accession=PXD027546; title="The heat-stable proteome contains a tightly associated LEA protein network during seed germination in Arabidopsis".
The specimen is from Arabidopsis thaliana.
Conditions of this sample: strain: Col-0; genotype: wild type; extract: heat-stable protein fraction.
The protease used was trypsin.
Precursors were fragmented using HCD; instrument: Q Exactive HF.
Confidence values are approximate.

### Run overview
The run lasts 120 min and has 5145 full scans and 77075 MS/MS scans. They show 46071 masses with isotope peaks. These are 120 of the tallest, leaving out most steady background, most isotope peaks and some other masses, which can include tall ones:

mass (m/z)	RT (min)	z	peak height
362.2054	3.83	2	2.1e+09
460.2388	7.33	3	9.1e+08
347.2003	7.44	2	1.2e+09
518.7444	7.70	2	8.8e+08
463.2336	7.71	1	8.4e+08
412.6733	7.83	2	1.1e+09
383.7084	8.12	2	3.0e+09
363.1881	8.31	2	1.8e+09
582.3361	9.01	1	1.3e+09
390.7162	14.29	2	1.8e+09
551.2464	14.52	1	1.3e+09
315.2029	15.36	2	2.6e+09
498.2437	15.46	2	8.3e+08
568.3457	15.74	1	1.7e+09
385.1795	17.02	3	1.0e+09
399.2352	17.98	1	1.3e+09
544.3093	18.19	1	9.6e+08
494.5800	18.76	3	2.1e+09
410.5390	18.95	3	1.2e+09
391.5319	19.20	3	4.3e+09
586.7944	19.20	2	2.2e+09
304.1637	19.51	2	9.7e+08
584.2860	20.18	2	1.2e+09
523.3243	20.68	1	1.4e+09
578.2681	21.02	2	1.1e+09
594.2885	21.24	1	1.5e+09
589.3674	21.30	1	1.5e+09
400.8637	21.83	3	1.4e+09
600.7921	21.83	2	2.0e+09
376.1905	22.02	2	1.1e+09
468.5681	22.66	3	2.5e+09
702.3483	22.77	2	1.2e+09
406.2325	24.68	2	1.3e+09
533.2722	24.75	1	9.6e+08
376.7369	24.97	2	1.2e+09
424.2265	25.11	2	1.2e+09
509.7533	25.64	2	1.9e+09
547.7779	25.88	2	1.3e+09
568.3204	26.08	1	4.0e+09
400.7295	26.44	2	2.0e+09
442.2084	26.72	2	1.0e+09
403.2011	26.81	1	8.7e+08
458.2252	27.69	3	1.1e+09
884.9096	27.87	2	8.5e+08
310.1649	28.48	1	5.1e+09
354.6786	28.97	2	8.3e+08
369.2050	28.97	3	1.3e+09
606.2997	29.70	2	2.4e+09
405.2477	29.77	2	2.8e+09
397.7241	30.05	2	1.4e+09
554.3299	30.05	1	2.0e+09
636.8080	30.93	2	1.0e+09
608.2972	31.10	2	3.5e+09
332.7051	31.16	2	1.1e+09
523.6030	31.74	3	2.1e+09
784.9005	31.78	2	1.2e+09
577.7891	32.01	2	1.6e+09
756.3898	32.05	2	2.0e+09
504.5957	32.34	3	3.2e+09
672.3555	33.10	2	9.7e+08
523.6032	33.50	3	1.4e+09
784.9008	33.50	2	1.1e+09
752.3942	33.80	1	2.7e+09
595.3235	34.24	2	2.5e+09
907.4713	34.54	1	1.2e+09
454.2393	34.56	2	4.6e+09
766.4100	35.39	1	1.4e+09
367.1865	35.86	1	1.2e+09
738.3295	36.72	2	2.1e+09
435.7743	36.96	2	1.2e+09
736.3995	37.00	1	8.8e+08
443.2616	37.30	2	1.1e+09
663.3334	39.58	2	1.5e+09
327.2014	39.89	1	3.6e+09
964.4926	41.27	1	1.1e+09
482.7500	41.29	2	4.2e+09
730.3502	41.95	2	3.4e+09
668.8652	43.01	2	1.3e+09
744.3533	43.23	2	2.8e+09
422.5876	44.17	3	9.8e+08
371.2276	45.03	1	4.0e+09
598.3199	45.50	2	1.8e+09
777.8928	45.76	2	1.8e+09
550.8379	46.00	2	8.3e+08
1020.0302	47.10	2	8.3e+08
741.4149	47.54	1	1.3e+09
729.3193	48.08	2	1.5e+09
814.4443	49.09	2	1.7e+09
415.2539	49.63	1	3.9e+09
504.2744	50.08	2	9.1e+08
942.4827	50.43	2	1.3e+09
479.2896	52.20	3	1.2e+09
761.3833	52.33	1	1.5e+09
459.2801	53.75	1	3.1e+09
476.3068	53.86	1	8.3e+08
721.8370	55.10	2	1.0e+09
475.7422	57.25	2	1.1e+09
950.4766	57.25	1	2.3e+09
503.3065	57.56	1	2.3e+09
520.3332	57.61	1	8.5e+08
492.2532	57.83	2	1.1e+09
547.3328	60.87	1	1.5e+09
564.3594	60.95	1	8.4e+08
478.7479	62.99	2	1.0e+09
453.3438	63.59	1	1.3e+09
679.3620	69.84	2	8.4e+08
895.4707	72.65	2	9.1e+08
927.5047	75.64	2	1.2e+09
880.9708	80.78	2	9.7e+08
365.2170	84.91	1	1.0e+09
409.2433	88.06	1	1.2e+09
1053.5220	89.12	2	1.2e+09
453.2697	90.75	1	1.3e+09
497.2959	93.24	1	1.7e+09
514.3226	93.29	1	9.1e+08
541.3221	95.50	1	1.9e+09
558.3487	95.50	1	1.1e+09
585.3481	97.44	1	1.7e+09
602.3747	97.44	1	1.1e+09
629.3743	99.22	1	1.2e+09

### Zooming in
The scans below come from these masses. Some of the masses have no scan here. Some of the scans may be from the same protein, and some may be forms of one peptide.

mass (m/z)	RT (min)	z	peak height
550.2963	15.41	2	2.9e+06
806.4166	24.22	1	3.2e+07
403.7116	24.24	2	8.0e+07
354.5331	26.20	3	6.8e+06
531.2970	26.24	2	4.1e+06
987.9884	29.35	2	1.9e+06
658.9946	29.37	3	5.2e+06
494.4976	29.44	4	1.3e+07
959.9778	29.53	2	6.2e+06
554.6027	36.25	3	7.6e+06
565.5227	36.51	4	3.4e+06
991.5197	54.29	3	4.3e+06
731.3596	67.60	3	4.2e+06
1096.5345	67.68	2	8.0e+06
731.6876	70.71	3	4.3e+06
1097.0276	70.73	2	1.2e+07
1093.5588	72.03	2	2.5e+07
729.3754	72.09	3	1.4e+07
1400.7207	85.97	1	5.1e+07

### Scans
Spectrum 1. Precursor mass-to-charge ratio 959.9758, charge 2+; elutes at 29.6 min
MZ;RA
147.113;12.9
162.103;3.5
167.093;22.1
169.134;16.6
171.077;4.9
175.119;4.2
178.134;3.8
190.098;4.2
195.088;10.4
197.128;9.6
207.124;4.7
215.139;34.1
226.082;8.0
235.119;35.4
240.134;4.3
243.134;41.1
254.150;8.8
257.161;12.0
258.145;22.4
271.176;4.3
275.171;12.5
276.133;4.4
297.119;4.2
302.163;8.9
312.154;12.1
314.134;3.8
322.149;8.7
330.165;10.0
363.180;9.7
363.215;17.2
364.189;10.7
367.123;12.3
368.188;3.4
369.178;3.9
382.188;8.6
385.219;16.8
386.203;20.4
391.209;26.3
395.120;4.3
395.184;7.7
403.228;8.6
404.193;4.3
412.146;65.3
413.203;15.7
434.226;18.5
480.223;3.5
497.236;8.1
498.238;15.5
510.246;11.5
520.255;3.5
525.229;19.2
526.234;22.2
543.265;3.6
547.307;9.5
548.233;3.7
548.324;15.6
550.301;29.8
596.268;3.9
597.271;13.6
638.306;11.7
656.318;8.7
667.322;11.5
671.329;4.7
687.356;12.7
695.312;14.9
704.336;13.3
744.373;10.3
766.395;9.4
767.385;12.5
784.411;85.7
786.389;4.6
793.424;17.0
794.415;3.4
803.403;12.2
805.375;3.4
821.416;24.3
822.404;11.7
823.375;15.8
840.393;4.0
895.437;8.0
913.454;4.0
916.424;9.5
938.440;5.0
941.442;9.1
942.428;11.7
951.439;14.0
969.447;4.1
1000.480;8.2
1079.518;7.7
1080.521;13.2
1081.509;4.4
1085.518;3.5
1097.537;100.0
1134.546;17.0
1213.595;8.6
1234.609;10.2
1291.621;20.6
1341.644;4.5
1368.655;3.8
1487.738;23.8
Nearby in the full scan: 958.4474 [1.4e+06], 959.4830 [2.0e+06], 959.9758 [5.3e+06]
Fragment assignments: 147.113 is y1, 167.093 is internal GH-CO, 169.134 is internal PV-CO, 195.088 is internal GH, 197.128 is internal PV, 207.124 is internal HP-CO, 215.139 is a2, 235.119 is internal HP, 243.134 is b2, 254.150 is internal PVG, 257.161 is y2-H2O, 258.145 is y2-NH3, 275.171 is y2, 276.133 is internal FQ, 312.154 is b3-H2O, 314.134 is internal PSE, 322.149 is internal HPS, 330.165 is b3, 382.188 is internal PHF, 385.219 is y3-H2O, 386.203 is y3-NH3, 391.209 is internal PVGH, 403.228 is y3, 404.193 is internal FQQ, 413.203 is b4-H2O, 510.246 is internal PHFQ, 550.301 is y4, 638.306 is internal PHFQQ, 687.356 is y5, 695.312 is internal PSEPHF, 744.373 is y13++, 767.385 is y6-NH3, 784.411 is y6, 786.389 is y14-NH3++, 793.424 is a8, 803.403 is b8-H2O, 821.416 is b8, 895.437 is y7-H2O, 913.454 is y7, 1000.480 is y8, 1079.518 is y9-H2O, 1080.521 is y9-NH3, 1097.537 is y9, 1134.546 is b11, 1213.595 is b12-H2O, 1291.621 is y11, 1368.655 is b13, 1487.738 is y13
Best candidate: LESTPVGHPSEPHFQQK isolated at M+1
Conf.: confident, 99%
Close rivals: none in contention
Source protein: hypothetical protein (At1g02700, A0A654E6G1)

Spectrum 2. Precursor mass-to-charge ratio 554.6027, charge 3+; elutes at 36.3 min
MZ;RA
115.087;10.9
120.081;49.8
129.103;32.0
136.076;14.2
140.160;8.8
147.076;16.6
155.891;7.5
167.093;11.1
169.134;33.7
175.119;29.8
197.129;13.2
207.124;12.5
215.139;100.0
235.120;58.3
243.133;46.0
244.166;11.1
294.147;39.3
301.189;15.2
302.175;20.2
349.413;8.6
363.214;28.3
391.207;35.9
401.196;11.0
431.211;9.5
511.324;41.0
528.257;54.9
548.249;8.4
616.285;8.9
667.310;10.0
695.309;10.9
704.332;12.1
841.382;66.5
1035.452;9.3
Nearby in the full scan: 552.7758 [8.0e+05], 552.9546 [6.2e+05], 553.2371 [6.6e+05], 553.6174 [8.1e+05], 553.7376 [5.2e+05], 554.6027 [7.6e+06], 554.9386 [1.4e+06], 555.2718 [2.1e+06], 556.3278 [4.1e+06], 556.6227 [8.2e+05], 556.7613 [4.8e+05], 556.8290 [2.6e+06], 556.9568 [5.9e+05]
Fragment assignments: 120.081 is immonium F, 147.076 is y1, 169.134 is internal PV-CO, 197.129 is internal PV, 207.124 is internal HP-CO, 215.139 is a2, 235.120 is internal HP, 243.133 is b2, 294.147 is y2, 302.175 is a3, 391.207 is internal PVGH, 431.211 is b4, 528.257 is b5, 616.285 is y11++, 695.309 is internal PSEPHF, 841.382 is y7, 1035.452 is y9
Best candidate: LESTPVGHPSEPHFQ
Conf.: confident, 99%
Close rivals: none in contention
Source protein: hypothetical protein (At1g02700, A0A654E6G1)

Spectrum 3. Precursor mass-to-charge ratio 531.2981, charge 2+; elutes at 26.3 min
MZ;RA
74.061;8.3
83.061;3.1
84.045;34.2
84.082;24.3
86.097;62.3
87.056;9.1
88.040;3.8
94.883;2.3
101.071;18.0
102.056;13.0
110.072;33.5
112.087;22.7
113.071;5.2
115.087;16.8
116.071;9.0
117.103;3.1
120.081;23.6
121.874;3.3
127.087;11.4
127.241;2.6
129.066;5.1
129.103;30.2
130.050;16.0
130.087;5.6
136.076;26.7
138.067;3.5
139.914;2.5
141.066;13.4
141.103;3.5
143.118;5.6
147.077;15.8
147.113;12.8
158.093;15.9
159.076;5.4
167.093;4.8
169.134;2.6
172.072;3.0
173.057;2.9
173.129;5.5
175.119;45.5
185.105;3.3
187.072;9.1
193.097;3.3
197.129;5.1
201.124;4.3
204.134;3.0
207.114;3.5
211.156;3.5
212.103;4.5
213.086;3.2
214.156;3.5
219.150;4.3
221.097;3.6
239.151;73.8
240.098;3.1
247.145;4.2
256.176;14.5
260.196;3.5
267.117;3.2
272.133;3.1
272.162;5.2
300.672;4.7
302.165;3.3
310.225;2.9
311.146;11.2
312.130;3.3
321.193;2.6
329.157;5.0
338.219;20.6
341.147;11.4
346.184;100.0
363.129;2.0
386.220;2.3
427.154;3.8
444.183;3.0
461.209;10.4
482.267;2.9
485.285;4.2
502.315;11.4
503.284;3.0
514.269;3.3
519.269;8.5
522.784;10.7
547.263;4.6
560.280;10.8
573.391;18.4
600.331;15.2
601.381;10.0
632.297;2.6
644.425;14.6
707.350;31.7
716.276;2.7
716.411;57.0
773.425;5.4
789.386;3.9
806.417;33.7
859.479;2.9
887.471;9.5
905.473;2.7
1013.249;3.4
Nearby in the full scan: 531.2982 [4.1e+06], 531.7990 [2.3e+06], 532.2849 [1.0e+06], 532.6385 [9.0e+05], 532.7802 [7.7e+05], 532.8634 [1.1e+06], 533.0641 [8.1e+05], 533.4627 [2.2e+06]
Fragment assignments: 87.056 is immonium N, 88.040 is immonium D, 112.087 is immonium R-NH3, 120.081 is immonium F, 158.093 is y1-NH3, 172.072 is internal GN, 173.057 is internal DG, 175.119 is y1, 219.150 is internal VF-CO, 239.151 is b2-NH3, 247.145 is internal VF, 256.176 is b2, 272.133 is y2-NH3, 329.157 is y3-NH3, 338.219 is b3-NH3, 346.184 is y3, 444.183 is y4-NH3, 461.209 is y4, 485.285 is b4-NH3, 502.315 is b4, 522.784 is precursor-NH3++, 560.280 is y5, 573.391 is a5, 601.381 is b5, 707.350 is y6, 716.411 is b6, 773.425 is b7, 789.386 is y7-NH3, 806.417 is y7, 859.479 is a8, 887.471 is b8
Best candidate: VRVFVDGNR
Conf.: confident, 99%
Close rivals: none in contention
Source protein: Protease inhibitor (At2g38870, Q9ZV18)

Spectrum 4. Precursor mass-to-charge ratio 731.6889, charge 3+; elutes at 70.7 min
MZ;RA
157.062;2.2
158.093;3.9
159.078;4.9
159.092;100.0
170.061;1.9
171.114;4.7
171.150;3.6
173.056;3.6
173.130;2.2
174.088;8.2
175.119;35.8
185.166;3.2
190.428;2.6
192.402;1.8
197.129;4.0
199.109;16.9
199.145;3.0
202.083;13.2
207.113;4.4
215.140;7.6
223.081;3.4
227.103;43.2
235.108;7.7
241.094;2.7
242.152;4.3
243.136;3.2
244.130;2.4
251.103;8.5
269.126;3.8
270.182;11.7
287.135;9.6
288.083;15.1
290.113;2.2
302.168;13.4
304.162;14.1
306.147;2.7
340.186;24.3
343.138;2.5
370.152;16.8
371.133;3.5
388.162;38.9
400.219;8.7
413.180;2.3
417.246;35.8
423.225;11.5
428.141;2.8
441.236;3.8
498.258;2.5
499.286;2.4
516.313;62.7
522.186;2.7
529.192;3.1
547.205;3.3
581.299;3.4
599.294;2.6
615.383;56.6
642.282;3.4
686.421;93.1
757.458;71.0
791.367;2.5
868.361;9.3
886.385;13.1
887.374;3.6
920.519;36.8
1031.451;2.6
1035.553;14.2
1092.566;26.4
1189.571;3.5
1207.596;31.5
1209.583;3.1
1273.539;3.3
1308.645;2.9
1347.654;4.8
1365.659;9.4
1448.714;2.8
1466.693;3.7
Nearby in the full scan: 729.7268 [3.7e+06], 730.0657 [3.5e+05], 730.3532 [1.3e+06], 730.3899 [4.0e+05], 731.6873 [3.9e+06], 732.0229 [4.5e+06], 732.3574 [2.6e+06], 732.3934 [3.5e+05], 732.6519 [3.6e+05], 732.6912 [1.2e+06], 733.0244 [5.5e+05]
Fragment assignments: 158.093 is y1-NH3, 159.078 is internal TG, 159.092 is immonium W, 171.114 is internal AV, 171.150 is internal VV-CO, 173.056 is internal N(deam)G, 174.088 is a2, 175.119 is y1, 197.129 is internal LT-H2O, 199.109 is internal PE-CO, 199.145 is internal VV, 202.083 is b2, 207.113 is internal YA-CO, 215.140 is internal LT, 227.103 is internal PE, 235.108 is internal YA, 242.152 is internal AAV, 243.136 is internal EL, 270.182 is internal AVV, 287.135 is y2-NH3, 288.083 is internal N(deam)GD, 304.162 is y2, 306.147 is internal YAA, 340.186 is internal PEL, 370.152 is b3-H2O, 371.133 is b3-NH3, 388.162 is b3, 400.219 is y3-NH3, 413.180 is internal WPE, 417.246 is y3, 441.236 is internal PELT, 498.258 is internal PELTG, 499.286 is y4-NH3, 516.313 is y4, 615.383 is y5, 686.421 is y6, 757.458 is y7, 920.519 is y8, 1035.553 is y9, 1092.566 is y10, 1207.596 is y11, 1273.539 is b12, 1308.645 is y12, 1347.654 is y13-H2O, 1365.659 is y13, 1448.714 is y14-H2O
Best candidate: NSWPELTGTN(deam)GDYAAVVIER
Conf.: confident, 99%
Close rivals: none in contention
Source protein: Protease inhibitor (At2g38870, Q9ZV18)

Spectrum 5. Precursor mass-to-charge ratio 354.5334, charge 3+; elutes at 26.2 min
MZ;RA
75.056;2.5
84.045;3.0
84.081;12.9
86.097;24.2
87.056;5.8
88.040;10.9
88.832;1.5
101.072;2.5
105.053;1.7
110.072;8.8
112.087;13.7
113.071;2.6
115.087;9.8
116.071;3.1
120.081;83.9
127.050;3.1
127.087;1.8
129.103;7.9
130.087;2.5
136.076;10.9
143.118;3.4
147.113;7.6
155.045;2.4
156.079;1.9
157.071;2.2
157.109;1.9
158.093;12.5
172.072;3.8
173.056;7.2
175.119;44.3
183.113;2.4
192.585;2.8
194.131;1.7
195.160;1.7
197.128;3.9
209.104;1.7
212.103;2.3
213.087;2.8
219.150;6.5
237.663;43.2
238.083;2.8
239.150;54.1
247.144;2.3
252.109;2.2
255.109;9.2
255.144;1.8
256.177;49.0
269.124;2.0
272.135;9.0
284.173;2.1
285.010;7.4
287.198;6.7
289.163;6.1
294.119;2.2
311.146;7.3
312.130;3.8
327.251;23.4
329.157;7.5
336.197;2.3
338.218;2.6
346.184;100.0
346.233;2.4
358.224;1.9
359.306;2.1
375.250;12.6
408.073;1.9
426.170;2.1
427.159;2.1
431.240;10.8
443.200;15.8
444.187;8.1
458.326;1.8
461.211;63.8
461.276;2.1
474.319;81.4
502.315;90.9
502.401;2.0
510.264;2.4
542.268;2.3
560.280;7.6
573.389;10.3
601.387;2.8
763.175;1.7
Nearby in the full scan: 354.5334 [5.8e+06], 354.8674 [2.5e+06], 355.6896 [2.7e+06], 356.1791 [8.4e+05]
The same neutral mass as scan 3, in a different charge state and at about the same time. Recurring here: that scan's b2, b4, b5, y1, y3, y4 and y5.
Fragment assignments: 87.056 is immonium N, 88.040 is immonium D, 112.087 is immonium R-NH3, 120.081 is b2-NH3++, 157.109 is y1-H2O, 158.093 is y1-NH3, 172.072 is internal GN, 173.056 is internal DG, 175.119 is y1, 219.150 is internal VF-CO, 239.150 is b2-NH3, 247.144 is internal VF, 256.177 is b2, 272.135 is y2-NH3, 289.163 is y2, 327.251 is a3, 329.157 is y3-NH3, 338.218 is b3-NH3, 346.184 is y3, 443.200 is y4-H2O, 444.187 is y4-NH3, 461.211 is y4, 474.319 is a4, 502.315 is b4, 542.268 is y5-H2O, 560.280 is y5, 573.389 is a5, 601.387 is b5
Best candidate: VRVFVDGNR
Conf.: confident, 99%
Close rivals: none in contention
Source protein: Protease inhibitor (At2g38870, Q9ZV18)

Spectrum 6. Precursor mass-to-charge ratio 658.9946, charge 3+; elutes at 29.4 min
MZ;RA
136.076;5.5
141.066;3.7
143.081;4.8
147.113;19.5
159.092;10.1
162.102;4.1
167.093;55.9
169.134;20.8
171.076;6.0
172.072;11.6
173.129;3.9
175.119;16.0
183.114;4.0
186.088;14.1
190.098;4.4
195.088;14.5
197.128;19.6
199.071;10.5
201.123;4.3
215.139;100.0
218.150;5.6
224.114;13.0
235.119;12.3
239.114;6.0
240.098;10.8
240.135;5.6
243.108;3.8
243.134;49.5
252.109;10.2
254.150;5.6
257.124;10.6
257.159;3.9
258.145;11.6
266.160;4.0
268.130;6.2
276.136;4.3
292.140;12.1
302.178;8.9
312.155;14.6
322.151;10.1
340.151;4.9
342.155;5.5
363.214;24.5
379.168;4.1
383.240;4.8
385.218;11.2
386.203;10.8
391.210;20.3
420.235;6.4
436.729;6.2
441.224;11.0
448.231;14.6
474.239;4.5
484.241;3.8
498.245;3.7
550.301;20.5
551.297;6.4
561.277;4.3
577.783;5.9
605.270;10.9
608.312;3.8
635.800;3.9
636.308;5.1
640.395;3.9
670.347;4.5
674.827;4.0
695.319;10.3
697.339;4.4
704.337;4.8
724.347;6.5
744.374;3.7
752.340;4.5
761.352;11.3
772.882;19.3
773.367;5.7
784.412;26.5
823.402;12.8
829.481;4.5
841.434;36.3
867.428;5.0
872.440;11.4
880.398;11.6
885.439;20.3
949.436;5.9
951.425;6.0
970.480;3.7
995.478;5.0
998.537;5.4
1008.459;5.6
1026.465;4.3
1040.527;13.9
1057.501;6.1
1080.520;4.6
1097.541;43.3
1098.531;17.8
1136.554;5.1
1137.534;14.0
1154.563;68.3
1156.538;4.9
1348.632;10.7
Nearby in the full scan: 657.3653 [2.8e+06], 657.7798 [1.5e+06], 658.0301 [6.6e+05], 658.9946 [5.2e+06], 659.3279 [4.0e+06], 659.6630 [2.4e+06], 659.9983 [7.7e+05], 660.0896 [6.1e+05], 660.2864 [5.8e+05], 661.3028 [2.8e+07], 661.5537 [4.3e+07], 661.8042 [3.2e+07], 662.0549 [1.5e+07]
Compared with scan 2, the neutral mass is about 313.18 Da heavier. Shared peaks include that scan's b2. Moved by the same mass, divided by the ion's charge: scan 2's y7 to 1154.563 (y9 here), y9 to 1348.632 (y11 here), y11++ to 772.882 (y13++ here).
Fragment assignments: 147.113 is y1, 215.139 is a2, 243.134 is b2, 254.150 is internal PVG, 257.159 is y2-H2O, 258.145 is y2-NH3, 292.140 is internal GHP, 312.155 is b3-H2O, 322.151 is internal HPS, 385.218 is y3-H2O, 386.203 is y3-NH3, 391.210 is internal PVGH, 550.301 is y4, 577.783 is y9++, 605.270 is internal PSEPH(cam), 674.827 is y11++, 704.337 is b13-H2O++, 724.347 is y12++, 744.374 is y5, 752.340 is internal PSEPH(cam)F, 772.882 is y13++, 823.402 is y14++, 841.434 is y6, 970.480 is y7, 1057.501 is y8, 1136.554 is y9-H2O, 1137.534 is y9-NH3, 1154.563 is y9, 1348.632 is y11
Best candidate: LESTPVGHPSEPH(cam)FQQK
Conf.: probable, 90%
Close rivals: none in contention
Source protein: hypothetical protein (At1g02700, A0A654E6G1)

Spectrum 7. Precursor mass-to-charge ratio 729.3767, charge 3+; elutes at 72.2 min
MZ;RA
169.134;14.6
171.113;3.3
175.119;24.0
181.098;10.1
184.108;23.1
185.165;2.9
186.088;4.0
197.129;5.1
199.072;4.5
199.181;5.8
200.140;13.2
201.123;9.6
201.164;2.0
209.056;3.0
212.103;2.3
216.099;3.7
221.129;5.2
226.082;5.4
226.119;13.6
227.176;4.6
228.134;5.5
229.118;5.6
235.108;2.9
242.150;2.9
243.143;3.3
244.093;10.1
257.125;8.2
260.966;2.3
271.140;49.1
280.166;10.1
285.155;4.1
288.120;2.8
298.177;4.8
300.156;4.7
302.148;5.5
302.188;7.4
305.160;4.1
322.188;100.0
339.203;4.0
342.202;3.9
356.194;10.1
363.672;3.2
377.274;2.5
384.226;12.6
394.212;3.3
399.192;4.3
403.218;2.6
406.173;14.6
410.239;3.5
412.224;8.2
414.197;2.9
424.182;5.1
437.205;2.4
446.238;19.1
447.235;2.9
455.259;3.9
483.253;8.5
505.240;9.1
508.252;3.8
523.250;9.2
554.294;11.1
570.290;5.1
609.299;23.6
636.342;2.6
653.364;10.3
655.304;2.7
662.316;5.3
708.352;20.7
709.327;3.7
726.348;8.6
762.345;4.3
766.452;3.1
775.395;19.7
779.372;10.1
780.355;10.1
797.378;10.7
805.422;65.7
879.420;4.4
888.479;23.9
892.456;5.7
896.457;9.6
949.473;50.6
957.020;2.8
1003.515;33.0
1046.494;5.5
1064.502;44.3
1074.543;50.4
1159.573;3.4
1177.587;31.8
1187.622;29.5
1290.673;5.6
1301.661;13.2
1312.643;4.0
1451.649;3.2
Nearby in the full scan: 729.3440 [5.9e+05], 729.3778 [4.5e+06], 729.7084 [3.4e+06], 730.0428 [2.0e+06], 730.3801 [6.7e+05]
Fragment assignments: 169.134 is internal PV-CO, 171.113 is internal AV, 175.119 is y1, 184.108 is internal NP-CO, 186.088 is internal NA, 197.129 is internal PV, 199.181 is internal IL-CO, 201.123 is internal TV, 212.103 is internal NP, 216.099 is a2, 226.082 is b2-H2O, 227.176 is internal IL, 229.118 is internal LD, 242.150 is internal AAV, 244.093 is b2, 257.125 is internal NAA, 280.166 is internal PTV-H2O, 285.155 is internal VNA, 288.120 is internal TAD, 298.177 is internal PTV, 305.160 is y2-NH3, 322.188 is y2, 342.202 is internal ILD, 356.194 is internal VNAA, 394.212 is y7-H2O++, 403.218 is y7++, 424.182 is b4-H2O, 483.253 is internal PTVNA, 508.252 is y4, 523.250 is b5-H2O, 554.294 is internal PTVNAA, 609.299 is y5, 655.304 is b6, 726.348 is b7, 779.372 is b8-H2O, 780.355 is b8-NH3, 797.378 is b8, 805.422 is y7, 879.420 is b9-NH3, 892.456 is y8, 896.457 is b9, 949.473 is y9, 1046.494 is y10-H2O, 1064.502 is y10, 1159.573 is y11-H2O, 1177.587 is y11, 1290.673 is y12
Best candidate: ENPTVNAAVILDGSPVTADFR
Conf.: confident, 99%
Close rivals: none in contention
Source protein: Protease inhibitor (At2g38870, Q9ZV18)

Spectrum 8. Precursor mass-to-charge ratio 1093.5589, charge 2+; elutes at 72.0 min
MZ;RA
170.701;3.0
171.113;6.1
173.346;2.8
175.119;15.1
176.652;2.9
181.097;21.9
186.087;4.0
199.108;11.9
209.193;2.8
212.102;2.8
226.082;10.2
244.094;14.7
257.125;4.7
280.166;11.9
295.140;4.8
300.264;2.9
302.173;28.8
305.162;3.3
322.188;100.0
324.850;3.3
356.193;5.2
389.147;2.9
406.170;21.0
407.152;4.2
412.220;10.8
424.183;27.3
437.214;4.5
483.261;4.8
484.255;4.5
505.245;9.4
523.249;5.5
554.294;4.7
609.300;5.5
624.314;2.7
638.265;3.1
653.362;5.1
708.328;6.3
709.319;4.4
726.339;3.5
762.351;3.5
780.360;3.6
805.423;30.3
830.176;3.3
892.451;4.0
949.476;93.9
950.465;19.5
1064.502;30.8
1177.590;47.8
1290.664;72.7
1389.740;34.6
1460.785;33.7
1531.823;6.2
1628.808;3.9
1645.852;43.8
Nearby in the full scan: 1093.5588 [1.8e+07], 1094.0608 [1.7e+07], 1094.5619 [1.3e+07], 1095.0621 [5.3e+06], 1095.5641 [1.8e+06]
The same neutral mass as scan 7, at another charge and at about the same time. Recurring here: scan 7's y2, y5, y7, y8, y9, y10, y11 and y12.
Fragment assignments: 171.113 is internal AV, 175.119 is y1, 181.097 is internal PT-H2O, 186.087 is internal NA, 199.108 is internal PT, 212.102 is internal NP, 226.082 is b2-H2O, 244.094 is b2, 257.125 is internal NAA, 305.162 is y2-NH3, 322.188 is y2, 356.193 is internal VNAA, 412.220 is internal NPTV, 424.183 is b4-H2O, 437.214 is y3, 483.261 is internal PTVNA, 523.249 is b5-H2O, 554.294 is internal PTVNAA, 609.300 is y5, 708.328 is b7-H2O, 709.319 is b7-NH3, 726.339 is b7, 780.360 is b8-NH3, 805.423 is y7, 892.451 is y8, 949.476 is y9, 1064.502 is y10, 1177.590 is y11, 1290.664 is y12, 1389.740 is y13, 1460.785 is y14, 1531.823 is y15, 1645.852 is y16
Best candidate: ENPTVNAAVILDGSPVTADFR
Conf.: confident, 99%
Close rivals: none in contention
Source protein: Protease inhibitor (At2g38870, Q9ZV18)

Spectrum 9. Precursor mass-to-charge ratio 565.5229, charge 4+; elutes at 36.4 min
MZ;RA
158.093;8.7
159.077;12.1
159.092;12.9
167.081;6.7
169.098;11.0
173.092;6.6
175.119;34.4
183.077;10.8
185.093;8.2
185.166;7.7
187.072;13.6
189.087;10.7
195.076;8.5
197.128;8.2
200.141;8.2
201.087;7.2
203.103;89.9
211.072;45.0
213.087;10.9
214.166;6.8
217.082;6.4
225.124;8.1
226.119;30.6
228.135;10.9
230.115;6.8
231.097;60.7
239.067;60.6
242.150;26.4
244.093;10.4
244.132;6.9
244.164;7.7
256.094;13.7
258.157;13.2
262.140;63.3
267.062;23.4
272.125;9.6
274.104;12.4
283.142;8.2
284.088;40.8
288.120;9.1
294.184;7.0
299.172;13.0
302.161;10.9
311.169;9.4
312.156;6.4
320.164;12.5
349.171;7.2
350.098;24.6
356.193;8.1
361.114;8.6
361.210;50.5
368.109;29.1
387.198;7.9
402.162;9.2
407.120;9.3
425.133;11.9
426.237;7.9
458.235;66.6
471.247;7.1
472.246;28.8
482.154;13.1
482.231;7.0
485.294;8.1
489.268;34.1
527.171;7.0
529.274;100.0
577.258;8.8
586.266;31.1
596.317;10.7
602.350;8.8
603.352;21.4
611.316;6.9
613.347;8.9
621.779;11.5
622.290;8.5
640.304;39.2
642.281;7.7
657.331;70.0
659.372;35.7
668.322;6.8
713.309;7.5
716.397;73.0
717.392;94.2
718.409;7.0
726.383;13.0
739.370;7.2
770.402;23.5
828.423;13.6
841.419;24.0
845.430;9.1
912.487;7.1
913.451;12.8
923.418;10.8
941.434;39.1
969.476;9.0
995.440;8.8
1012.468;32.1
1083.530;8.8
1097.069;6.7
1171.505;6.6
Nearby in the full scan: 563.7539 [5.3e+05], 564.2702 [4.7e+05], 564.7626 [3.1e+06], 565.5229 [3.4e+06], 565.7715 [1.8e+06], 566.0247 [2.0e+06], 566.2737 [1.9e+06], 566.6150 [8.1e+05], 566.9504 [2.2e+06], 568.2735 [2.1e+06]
Fragment assignments: -
Best candidate: not identified

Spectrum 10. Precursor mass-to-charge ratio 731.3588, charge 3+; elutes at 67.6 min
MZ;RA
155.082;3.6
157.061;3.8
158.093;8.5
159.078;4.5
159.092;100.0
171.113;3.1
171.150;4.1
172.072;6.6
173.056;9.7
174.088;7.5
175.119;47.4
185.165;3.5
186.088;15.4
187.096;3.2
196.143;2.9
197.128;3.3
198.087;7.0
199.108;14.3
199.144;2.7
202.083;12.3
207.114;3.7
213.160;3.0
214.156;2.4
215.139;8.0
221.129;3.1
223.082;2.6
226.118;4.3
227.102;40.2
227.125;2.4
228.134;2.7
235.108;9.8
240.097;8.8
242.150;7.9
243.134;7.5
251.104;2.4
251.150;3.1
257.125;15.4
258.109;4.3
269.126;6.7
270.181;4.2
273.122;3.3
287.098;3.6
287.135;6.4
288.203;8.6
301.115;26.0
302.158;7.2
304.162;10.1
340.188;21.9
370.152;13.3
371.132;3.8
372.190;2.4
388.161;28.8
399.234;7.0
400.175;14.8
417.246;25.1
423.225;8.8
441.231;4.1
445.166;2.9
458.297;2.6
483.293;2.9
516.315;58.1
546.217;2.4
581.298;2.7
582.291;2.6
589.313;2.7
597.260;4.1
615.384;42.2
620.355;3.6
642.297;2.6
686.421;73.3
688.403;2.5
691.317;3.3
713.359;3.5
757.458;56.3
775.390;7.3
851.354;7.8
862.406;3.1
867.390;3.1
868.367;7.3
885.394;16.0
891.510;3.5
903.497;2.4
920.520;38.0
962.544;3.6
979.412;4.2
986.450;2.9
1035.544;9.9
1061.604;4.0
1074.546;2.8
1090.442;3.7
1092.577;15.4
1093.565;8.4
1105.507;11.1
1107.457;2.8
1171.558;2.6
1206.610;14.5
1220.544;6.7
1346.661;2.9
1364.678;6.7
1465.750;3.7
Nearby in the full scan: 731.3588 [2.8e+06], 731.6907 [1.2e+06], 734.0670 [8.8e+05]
Relative to scan 4, this peptide measures about 0.99 Da lighter. Recurring here: scan 4's y3, y4, y5, y6, y7, y8, y9 and y10. Shifted by that mass: that scan's y11 to 1206.610, y13 to 1364.678.
Fragment assignments: 158.093 is y1-NH3, 159.078 is internal TG, 159.092 is immonium W, 171.113 is internal AV, 171.150 is internal VV-CO, 172.072 is internal NG, 173.056 is internal GD, 174.088 is a2, 175.119 is y1, 185.165 is internal VI-CO, 197.128 is internal LT-H2O, 199.108 is internal PE-CO, 199.144 is internal VV, 202.083 is b2, 207.114 is internal YA-CO, 213.160 is internal VI, 215.139 is internal LT, 227.102 is internal PE, 235.108 is internal YA, 242.150 is internal AAV, 243.134 is internal EL, 270.181 is internal AVV, 273.122 is internal GTN, 287.098 is internal NGD, 287.135 is y2-NH3, 304.162 is y2, 340.188 is internal PEL, 370.152 is b3-H2O, 371.132 is b3-NH3, 388.161 is b3, 399.234 is y3-H2O, 417.246 is y3, 516.315 is y4, 615.384 is y5, 686.421 is y6, 757.458 is y7, 867.390 is b8-H2O, 903.497 is y8-NH3, 920.520 is y8, 986.450 is b9, 1035.544 is y9, 1074.546 is y10-H2O, 1092.577 is y10, 1206.610 is y11, 1346.661 is y13-H2O, 1364.678 is y13
Best candidate: NSWPELTGTNGDYAAVVIER
Conf.: confident, 99%
Close rivals: none in contention
Source protein: Protease inhibitor (At2g38870, Q9ZV18)

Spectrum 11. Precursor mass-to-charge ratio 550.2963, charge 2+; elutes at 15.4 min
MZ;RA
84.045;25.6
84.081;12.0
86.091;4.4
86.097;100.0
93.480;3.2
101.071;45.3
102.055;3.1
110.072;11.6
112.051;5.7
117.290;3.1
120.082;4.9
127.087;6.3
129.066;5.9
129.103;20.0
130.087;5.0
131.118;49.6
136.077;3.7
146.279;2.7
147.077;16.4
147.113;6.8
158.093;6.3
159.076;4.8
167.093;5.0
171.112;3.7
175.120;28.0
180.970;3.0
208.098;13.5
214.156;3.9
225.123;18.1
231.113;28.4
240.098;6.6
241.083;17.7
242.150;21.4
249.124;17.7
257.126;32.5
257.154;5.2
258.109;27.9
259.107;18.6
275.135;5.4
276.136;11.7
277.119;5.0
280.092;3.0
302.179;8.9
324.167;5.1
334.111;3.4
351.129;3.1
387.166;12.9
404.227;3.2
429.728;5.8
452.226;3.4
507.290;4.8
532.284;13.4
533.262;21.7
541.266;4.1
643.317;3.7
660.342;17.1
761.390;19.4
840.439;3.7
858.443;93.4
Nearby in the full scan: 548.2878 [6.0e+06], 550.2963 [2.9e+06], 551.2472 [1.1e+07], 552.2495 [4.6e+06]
Fragment assignments: 84.045 is immonium Q-NH3, 86.097 is immonium L/I, 101.071 is immonium Q, 158.093 is y1-NH3, 175.120 is y1, 214.156 is a2, 225.123 is b2-NH3, 242.150 is b2, 404.227 is y3, 429.728 is y7++, 532.284 is y4, 643.317 is y5-NH3, 660.342 is y5, 761.390 is y6, 840.439 is y7-H2O, 858.443 is y7
Best candidate: LQPTQQQTR
Conf.: probable, 95%
Close rivals: none in contention
Source protein: AT5G64130 protein (MHJ24.11, A8MS32)

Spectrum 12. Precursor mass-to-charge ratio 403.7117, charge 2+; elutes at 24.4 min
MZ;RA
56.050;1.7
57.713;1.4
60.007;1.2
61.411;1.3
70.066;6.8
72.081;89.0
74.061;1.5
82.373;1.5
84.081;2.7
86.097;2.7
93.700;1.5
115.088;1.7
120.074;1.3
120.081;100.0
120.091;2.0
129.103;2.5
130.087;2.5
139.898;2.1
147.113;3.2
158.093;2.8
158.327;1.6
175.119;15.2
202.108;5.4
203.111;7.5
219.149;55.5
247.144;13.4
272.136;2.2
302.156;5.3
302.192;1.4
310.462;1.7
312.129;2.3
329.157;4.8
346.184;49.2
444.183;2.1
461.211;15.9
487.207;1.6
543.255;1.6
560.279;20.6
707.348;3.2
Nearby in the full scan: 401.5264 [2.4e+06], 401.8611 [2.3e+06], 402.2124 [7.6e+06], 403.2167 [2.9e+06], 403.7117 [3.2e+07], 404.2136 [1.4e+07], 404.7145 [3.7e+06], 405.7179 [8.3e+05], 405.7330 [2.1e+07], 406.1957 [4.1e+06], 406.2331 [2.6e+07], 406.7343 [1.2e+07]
Against scan 5, this peptide measures about 255.17 Da lighter. The peaks in common include that scan's y1, y3, y4 and y5. Shifted by that mass: scan 5's b4 to 247.144 (b2 here).
Fragment assignments: 72.081 is immonium V, 120.081 is immonium F, 158.093 is y1-NH3, 175.119 is y1, 219.149 is a2, 247.144 is b2, 272.136 is y2-NH3, 329.157 is y3-NH3, 346.184 is y3, 444.183 is y4-NH3, 461.211 is y4, 543.255 is y5-NH3, 560.279 is y5, 707.348 is y6
Best candidate: VFVDGNR
Conf.: confident, 98%
Close rivals: none in contention
Source protein: Protease inhibitor (At2g38870, Q9ZV18)

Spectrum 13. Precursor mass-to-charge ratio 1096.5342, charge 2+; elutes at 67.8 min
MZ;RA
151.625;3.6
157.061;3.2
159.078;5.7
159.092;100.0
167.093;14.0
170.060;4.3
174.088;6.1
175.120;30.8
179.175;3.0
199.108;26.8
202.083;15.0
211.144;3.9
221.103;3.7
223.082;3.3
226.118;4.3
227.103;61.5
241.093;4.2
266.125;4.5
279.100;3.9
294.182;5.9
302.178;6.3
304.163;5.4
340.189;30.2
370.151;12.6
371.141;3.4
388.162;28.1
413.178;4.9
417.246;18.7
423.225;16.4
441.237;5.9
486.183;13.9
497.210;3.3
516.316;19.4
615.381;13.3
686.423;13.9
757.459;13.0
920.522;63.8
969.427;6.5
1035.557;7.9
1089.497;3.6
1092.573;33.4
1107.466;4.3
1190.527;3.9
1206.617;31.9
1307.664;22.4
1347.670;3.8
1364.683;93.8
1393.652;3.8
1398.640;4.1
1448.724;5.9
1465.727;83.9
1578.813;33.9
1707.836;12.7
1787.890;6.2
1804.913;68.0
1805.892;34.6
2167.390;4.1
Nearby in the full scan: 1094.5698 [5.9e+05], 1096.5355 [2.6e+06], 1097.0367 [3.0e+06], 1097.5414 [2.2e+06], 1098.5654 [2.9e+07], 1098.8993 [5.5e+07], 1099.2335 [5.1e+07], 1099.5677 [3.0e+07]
The same neutral mass as scan 10, at another charge and at about the same time. Shared peaks include that scan's y5, y6, y7, y8, y9, y10, y11 and y13.
Fragment assignments: 159.078 is internal TG, 159.092 is immonium W, 174.088 is a2, 175.120 is y1, 199.108 is internal PE-CO, 202.083 is b2, 227.103 is internal PE, 279.100 is internal DY, 304.163 is y2, 340.189 is internal PEL, 370.151 is b3-H2O, 388.162 is b3, 417.246 is y3, 441.237 is internal PELT, 516.316 is y4, 615.381 is y5, 686.423 is y6, 757.459 is y7, 920.522 is y8, 969.427 is b9-NH3, 1035.557 is y9, 1092.573 is y10, 1206.617 is y11, 1307.664 is y12, 1347.670 is y13-NH3, 1364.683 is y13, 1465.727 is y14, 1578.813 is y15, 1787.890 is y17-NH3, 1804.913 is y17
Best candidate: NSWPELTGTNGDYAAVVIER
Conf.: confident, 99%
Close rivals: none in contention
Source protein: Protease inhibitor (At2g38870, Q9ZV18)

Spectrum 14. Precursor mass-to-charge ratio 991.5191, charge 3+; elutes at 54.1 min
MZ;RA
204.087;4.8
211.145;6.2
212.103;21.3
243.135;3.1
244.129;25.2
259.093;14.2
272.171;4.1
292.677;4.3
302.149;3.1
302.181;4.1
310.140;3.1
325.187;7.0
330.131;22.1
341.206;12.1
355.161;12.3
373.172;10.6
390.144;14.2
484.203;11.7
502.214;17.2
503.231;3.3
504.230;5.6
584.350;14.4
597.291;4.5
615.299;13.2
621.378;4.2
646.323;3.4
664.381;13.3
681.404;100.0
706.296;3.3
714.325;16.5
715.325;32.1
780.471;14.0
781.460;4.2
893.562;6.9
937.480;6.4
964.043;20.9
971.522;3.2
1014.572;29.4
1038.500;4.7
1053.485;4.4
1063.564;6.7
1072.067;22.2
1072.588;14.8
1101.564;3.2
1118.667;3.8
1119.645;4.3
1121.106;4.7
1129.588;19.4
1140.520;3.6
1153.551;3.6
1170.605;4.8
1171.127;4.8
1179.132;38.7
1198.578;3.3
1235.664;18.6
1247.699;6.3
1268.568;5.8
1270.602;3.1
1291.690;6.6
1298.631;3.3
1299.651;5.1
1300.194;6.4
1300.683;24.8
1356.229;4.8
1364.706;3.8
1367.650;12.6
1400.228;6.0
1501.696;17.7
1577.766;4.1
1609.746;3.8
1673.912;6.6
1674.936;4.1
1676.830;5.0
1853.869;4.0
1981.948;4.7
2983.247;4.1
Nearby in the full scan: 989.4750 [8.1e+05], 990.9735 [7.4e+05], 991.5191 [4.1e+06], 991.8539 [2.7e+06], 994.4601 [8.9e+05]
Fragment assignments: 211.145 is internal PL, 243.135 is internal EI, 244.129 is b3, 259.093 is internal EE, 272.171 is y2, 292.677 is y5++, 330.131 is internal AEE, 341.206 is y6++, 355.161 is b4-H2O, 373.172 is b4, 484.203 is b5-H2O, 502.214 is b5, 584.350 is y5, 597.291 is b6-H2O, 615.299 is b6, 664.381 is y6-NH3, 681.404 is y6, 780.471 is y7, 893.562 is y8, 964.043 is y17++, 1014.572 is y18++, 1063.564 is y19-NH3++, 1072.067 is y19++, 1118.667 is y10, 1129.588 is y20++, 1170.605 is y21-NH3++, 1179.132 is y21++, 1235.664 is y22++, 1247.699 is y11, 1291.690 is y23-NH3++, 1298.631 is b12, 1300.194 is y23++, 1364.706 is y24++, 1400.228 is y25++, 1577.766 is b15-H2O, 1673.912 is y15, 1853.869 is b17, 1981.948 is b18
Best candidate: TAAEEIVDDTPRPSLEEQPLVPPKSPR isolated at M+1
Conf.: confident, 99%
Close rivals: none in contention
Source protein: hypothetical protein (At1g02700, A0A654E6G1)

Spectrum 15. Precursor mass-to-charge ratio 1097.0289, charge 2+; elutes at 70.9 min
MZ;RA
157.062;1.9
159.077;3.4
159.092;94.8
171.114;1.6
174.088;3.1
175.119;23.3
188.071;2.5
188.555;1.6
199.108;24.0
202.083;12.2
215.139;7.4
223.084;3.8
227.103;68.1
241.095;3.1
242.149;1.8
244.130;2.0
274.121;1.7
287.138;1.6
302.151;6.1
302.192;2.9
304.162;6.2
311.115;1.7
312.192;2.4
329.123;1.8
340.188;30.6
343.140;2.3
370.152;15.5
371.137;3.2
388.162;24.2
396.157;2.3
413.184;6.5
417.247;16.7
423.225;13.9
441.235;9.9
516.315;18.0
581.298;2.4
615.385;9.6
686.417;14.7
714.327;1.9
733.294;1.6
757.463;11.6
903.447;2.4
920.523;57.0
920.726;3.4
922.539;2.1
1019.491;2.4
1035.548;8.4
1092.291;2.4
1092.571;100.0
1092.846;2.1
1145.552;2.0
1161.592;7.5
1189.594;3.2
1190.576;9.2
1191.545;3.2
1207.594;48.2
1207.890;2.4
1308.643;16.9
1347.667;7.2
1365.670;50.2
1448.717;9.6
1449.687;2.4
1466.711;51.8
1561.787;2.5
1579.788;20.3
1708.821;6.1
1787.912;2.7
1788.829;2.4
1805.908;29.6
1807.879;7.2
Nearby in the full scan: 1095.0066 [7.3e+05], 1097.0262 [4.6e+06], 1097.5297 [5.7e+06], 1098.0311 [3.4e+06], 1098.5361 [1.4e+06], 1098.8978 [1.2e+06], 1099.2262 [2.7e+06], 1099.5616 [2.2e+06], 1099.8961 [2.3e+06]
Same neutral mass as scan 4, at another charge and at about the same time. Shared peaks include that scan's y6, y7, y8, y9, y10, y11, y12 and y13.
Fragment assignments: 159.077 is internal TG, 159.092 is immonium W, 171.114 is internal AV, 174.088 is a2, 175.119 is y1, 199.108 is internal PE-CO, 202.083 is b2, 215.139 is internal LT, 227.103 is internal PE, 242.149 is internal AAV, 274.121 is internal SW, 287.138 is y2-NH3, 304.162 is y2, 340.188 is internal PEL, 370.152 is b3-H2O, 371.137 is b3-NH3, 388.162 is b3, 413.184 is internal WPE, 417.247 is y3, 441.235 is internal PELT, 516.315 is y4, 615.385 is y5, 686.417 is y6, 757.463 is y7, 903.447 is y17++, 920.523 is y8, 1035.548 is y9, 1092.571 is y10, 1189.594 is y11-H2O, 1190.576 is y11-NH3, 1207.594 is y11, 1308.643 is y12, 1347.667 is y13-H2O, 1365.670 is y13, 1448.717 is y14-H2O, 1449.687 is y14-NH3, 1466.711 is y14, 1561.787 is y15-H2O, 1579.788 is y15, 1708.821 is y16, 1805.908 is y17
Best candidate: NSWPELTGTN(deam)GDYAAVVIER
Conf.: confident, 99%
Close rivals: none in contention
Source protein: Protease inhibitor (At2g38870, Q9ZV18)

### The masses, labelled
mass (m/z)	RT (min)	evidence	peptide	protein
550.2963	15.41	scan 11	LQPTQQQTR	MHJ24.11
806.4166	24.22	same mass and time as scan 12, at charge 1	VFVDGNR	Protease inhibitor (Q9ZV18)
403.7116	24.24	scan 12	VFVDGNR	Protease inhibitor (Q9ZV18)
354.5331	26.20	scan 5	VRVFVDGNR	Protease inhibitor (Q9ZV18)
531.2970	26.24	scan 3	VRVFVDGNR	Protease inhibitor (Q9ZV18)
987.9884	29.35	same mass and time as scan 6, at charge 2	LESTPVGHPSEPH(cam)FQQK	hypothetical protein (A0A654E6G1)
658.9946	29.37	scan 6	LESTPVGHPSEPH(cam)FQQK	hypothetical protein (A0A654E6G1)
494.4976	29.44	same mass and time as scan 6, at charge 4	LESTPVGHPSEPH(cam)FQQK	hypothetical protein (A0A654E6G1)
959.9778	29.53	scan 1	LESTPVGHPSEPHFQQK isolated at M+1	hypothetical protein (A0A654E6G1)
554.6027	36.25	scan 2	LESTPVGHPSEPHFQ	hypothetical protein (A0A654E6G1)
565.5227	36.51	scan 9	not assigned	-
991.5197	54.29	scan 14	TAAEEIVDDTPRPSLEEQPLVPPKSPR isolated at M+1	hypothetical protein (A0A654E6G1)
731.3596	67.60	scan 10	NSWPELTGTNGDYAAVVIER	Protease inhibitor (Q9ZV18)
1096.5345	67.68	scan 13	NSWPELTGTNGDYAAVVIER	Protease inhibitor (Q9ZV18)
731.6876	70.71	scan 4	NSWPELTGTN(deam)GDYAAVVIER	Protease inhibitor (Q9ZV18)
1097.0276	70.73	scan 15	NSWPELTGTN(deam)GDYAAVVIER	Protease inhibitor (Q9ZV18)
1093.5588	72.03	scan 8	ENPTVNAAVILDGSPVTADFR	Protease inhibitor (Q9ZV18)
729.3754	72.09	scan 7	ENPTVNAAVILDGSPVTADFR	Protease inhibitor (Q9ZV18)
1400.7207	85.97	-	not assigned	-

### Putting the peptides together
- Scans 1, 2, 6 and 14: 3 peptides of hypothetical protein (At1g02700, A0A654E6G1). These scans cover residues 68-94 and 100-116 of its 247 residues.
- Scans 3, 4, 5, 7, 8, 10, 12, 13 and 15: 4 peptides of Protease inhibitor (At2g38870, Q9ZV18). These scans cover residues 9-49 and 53-61 of its 70 residues.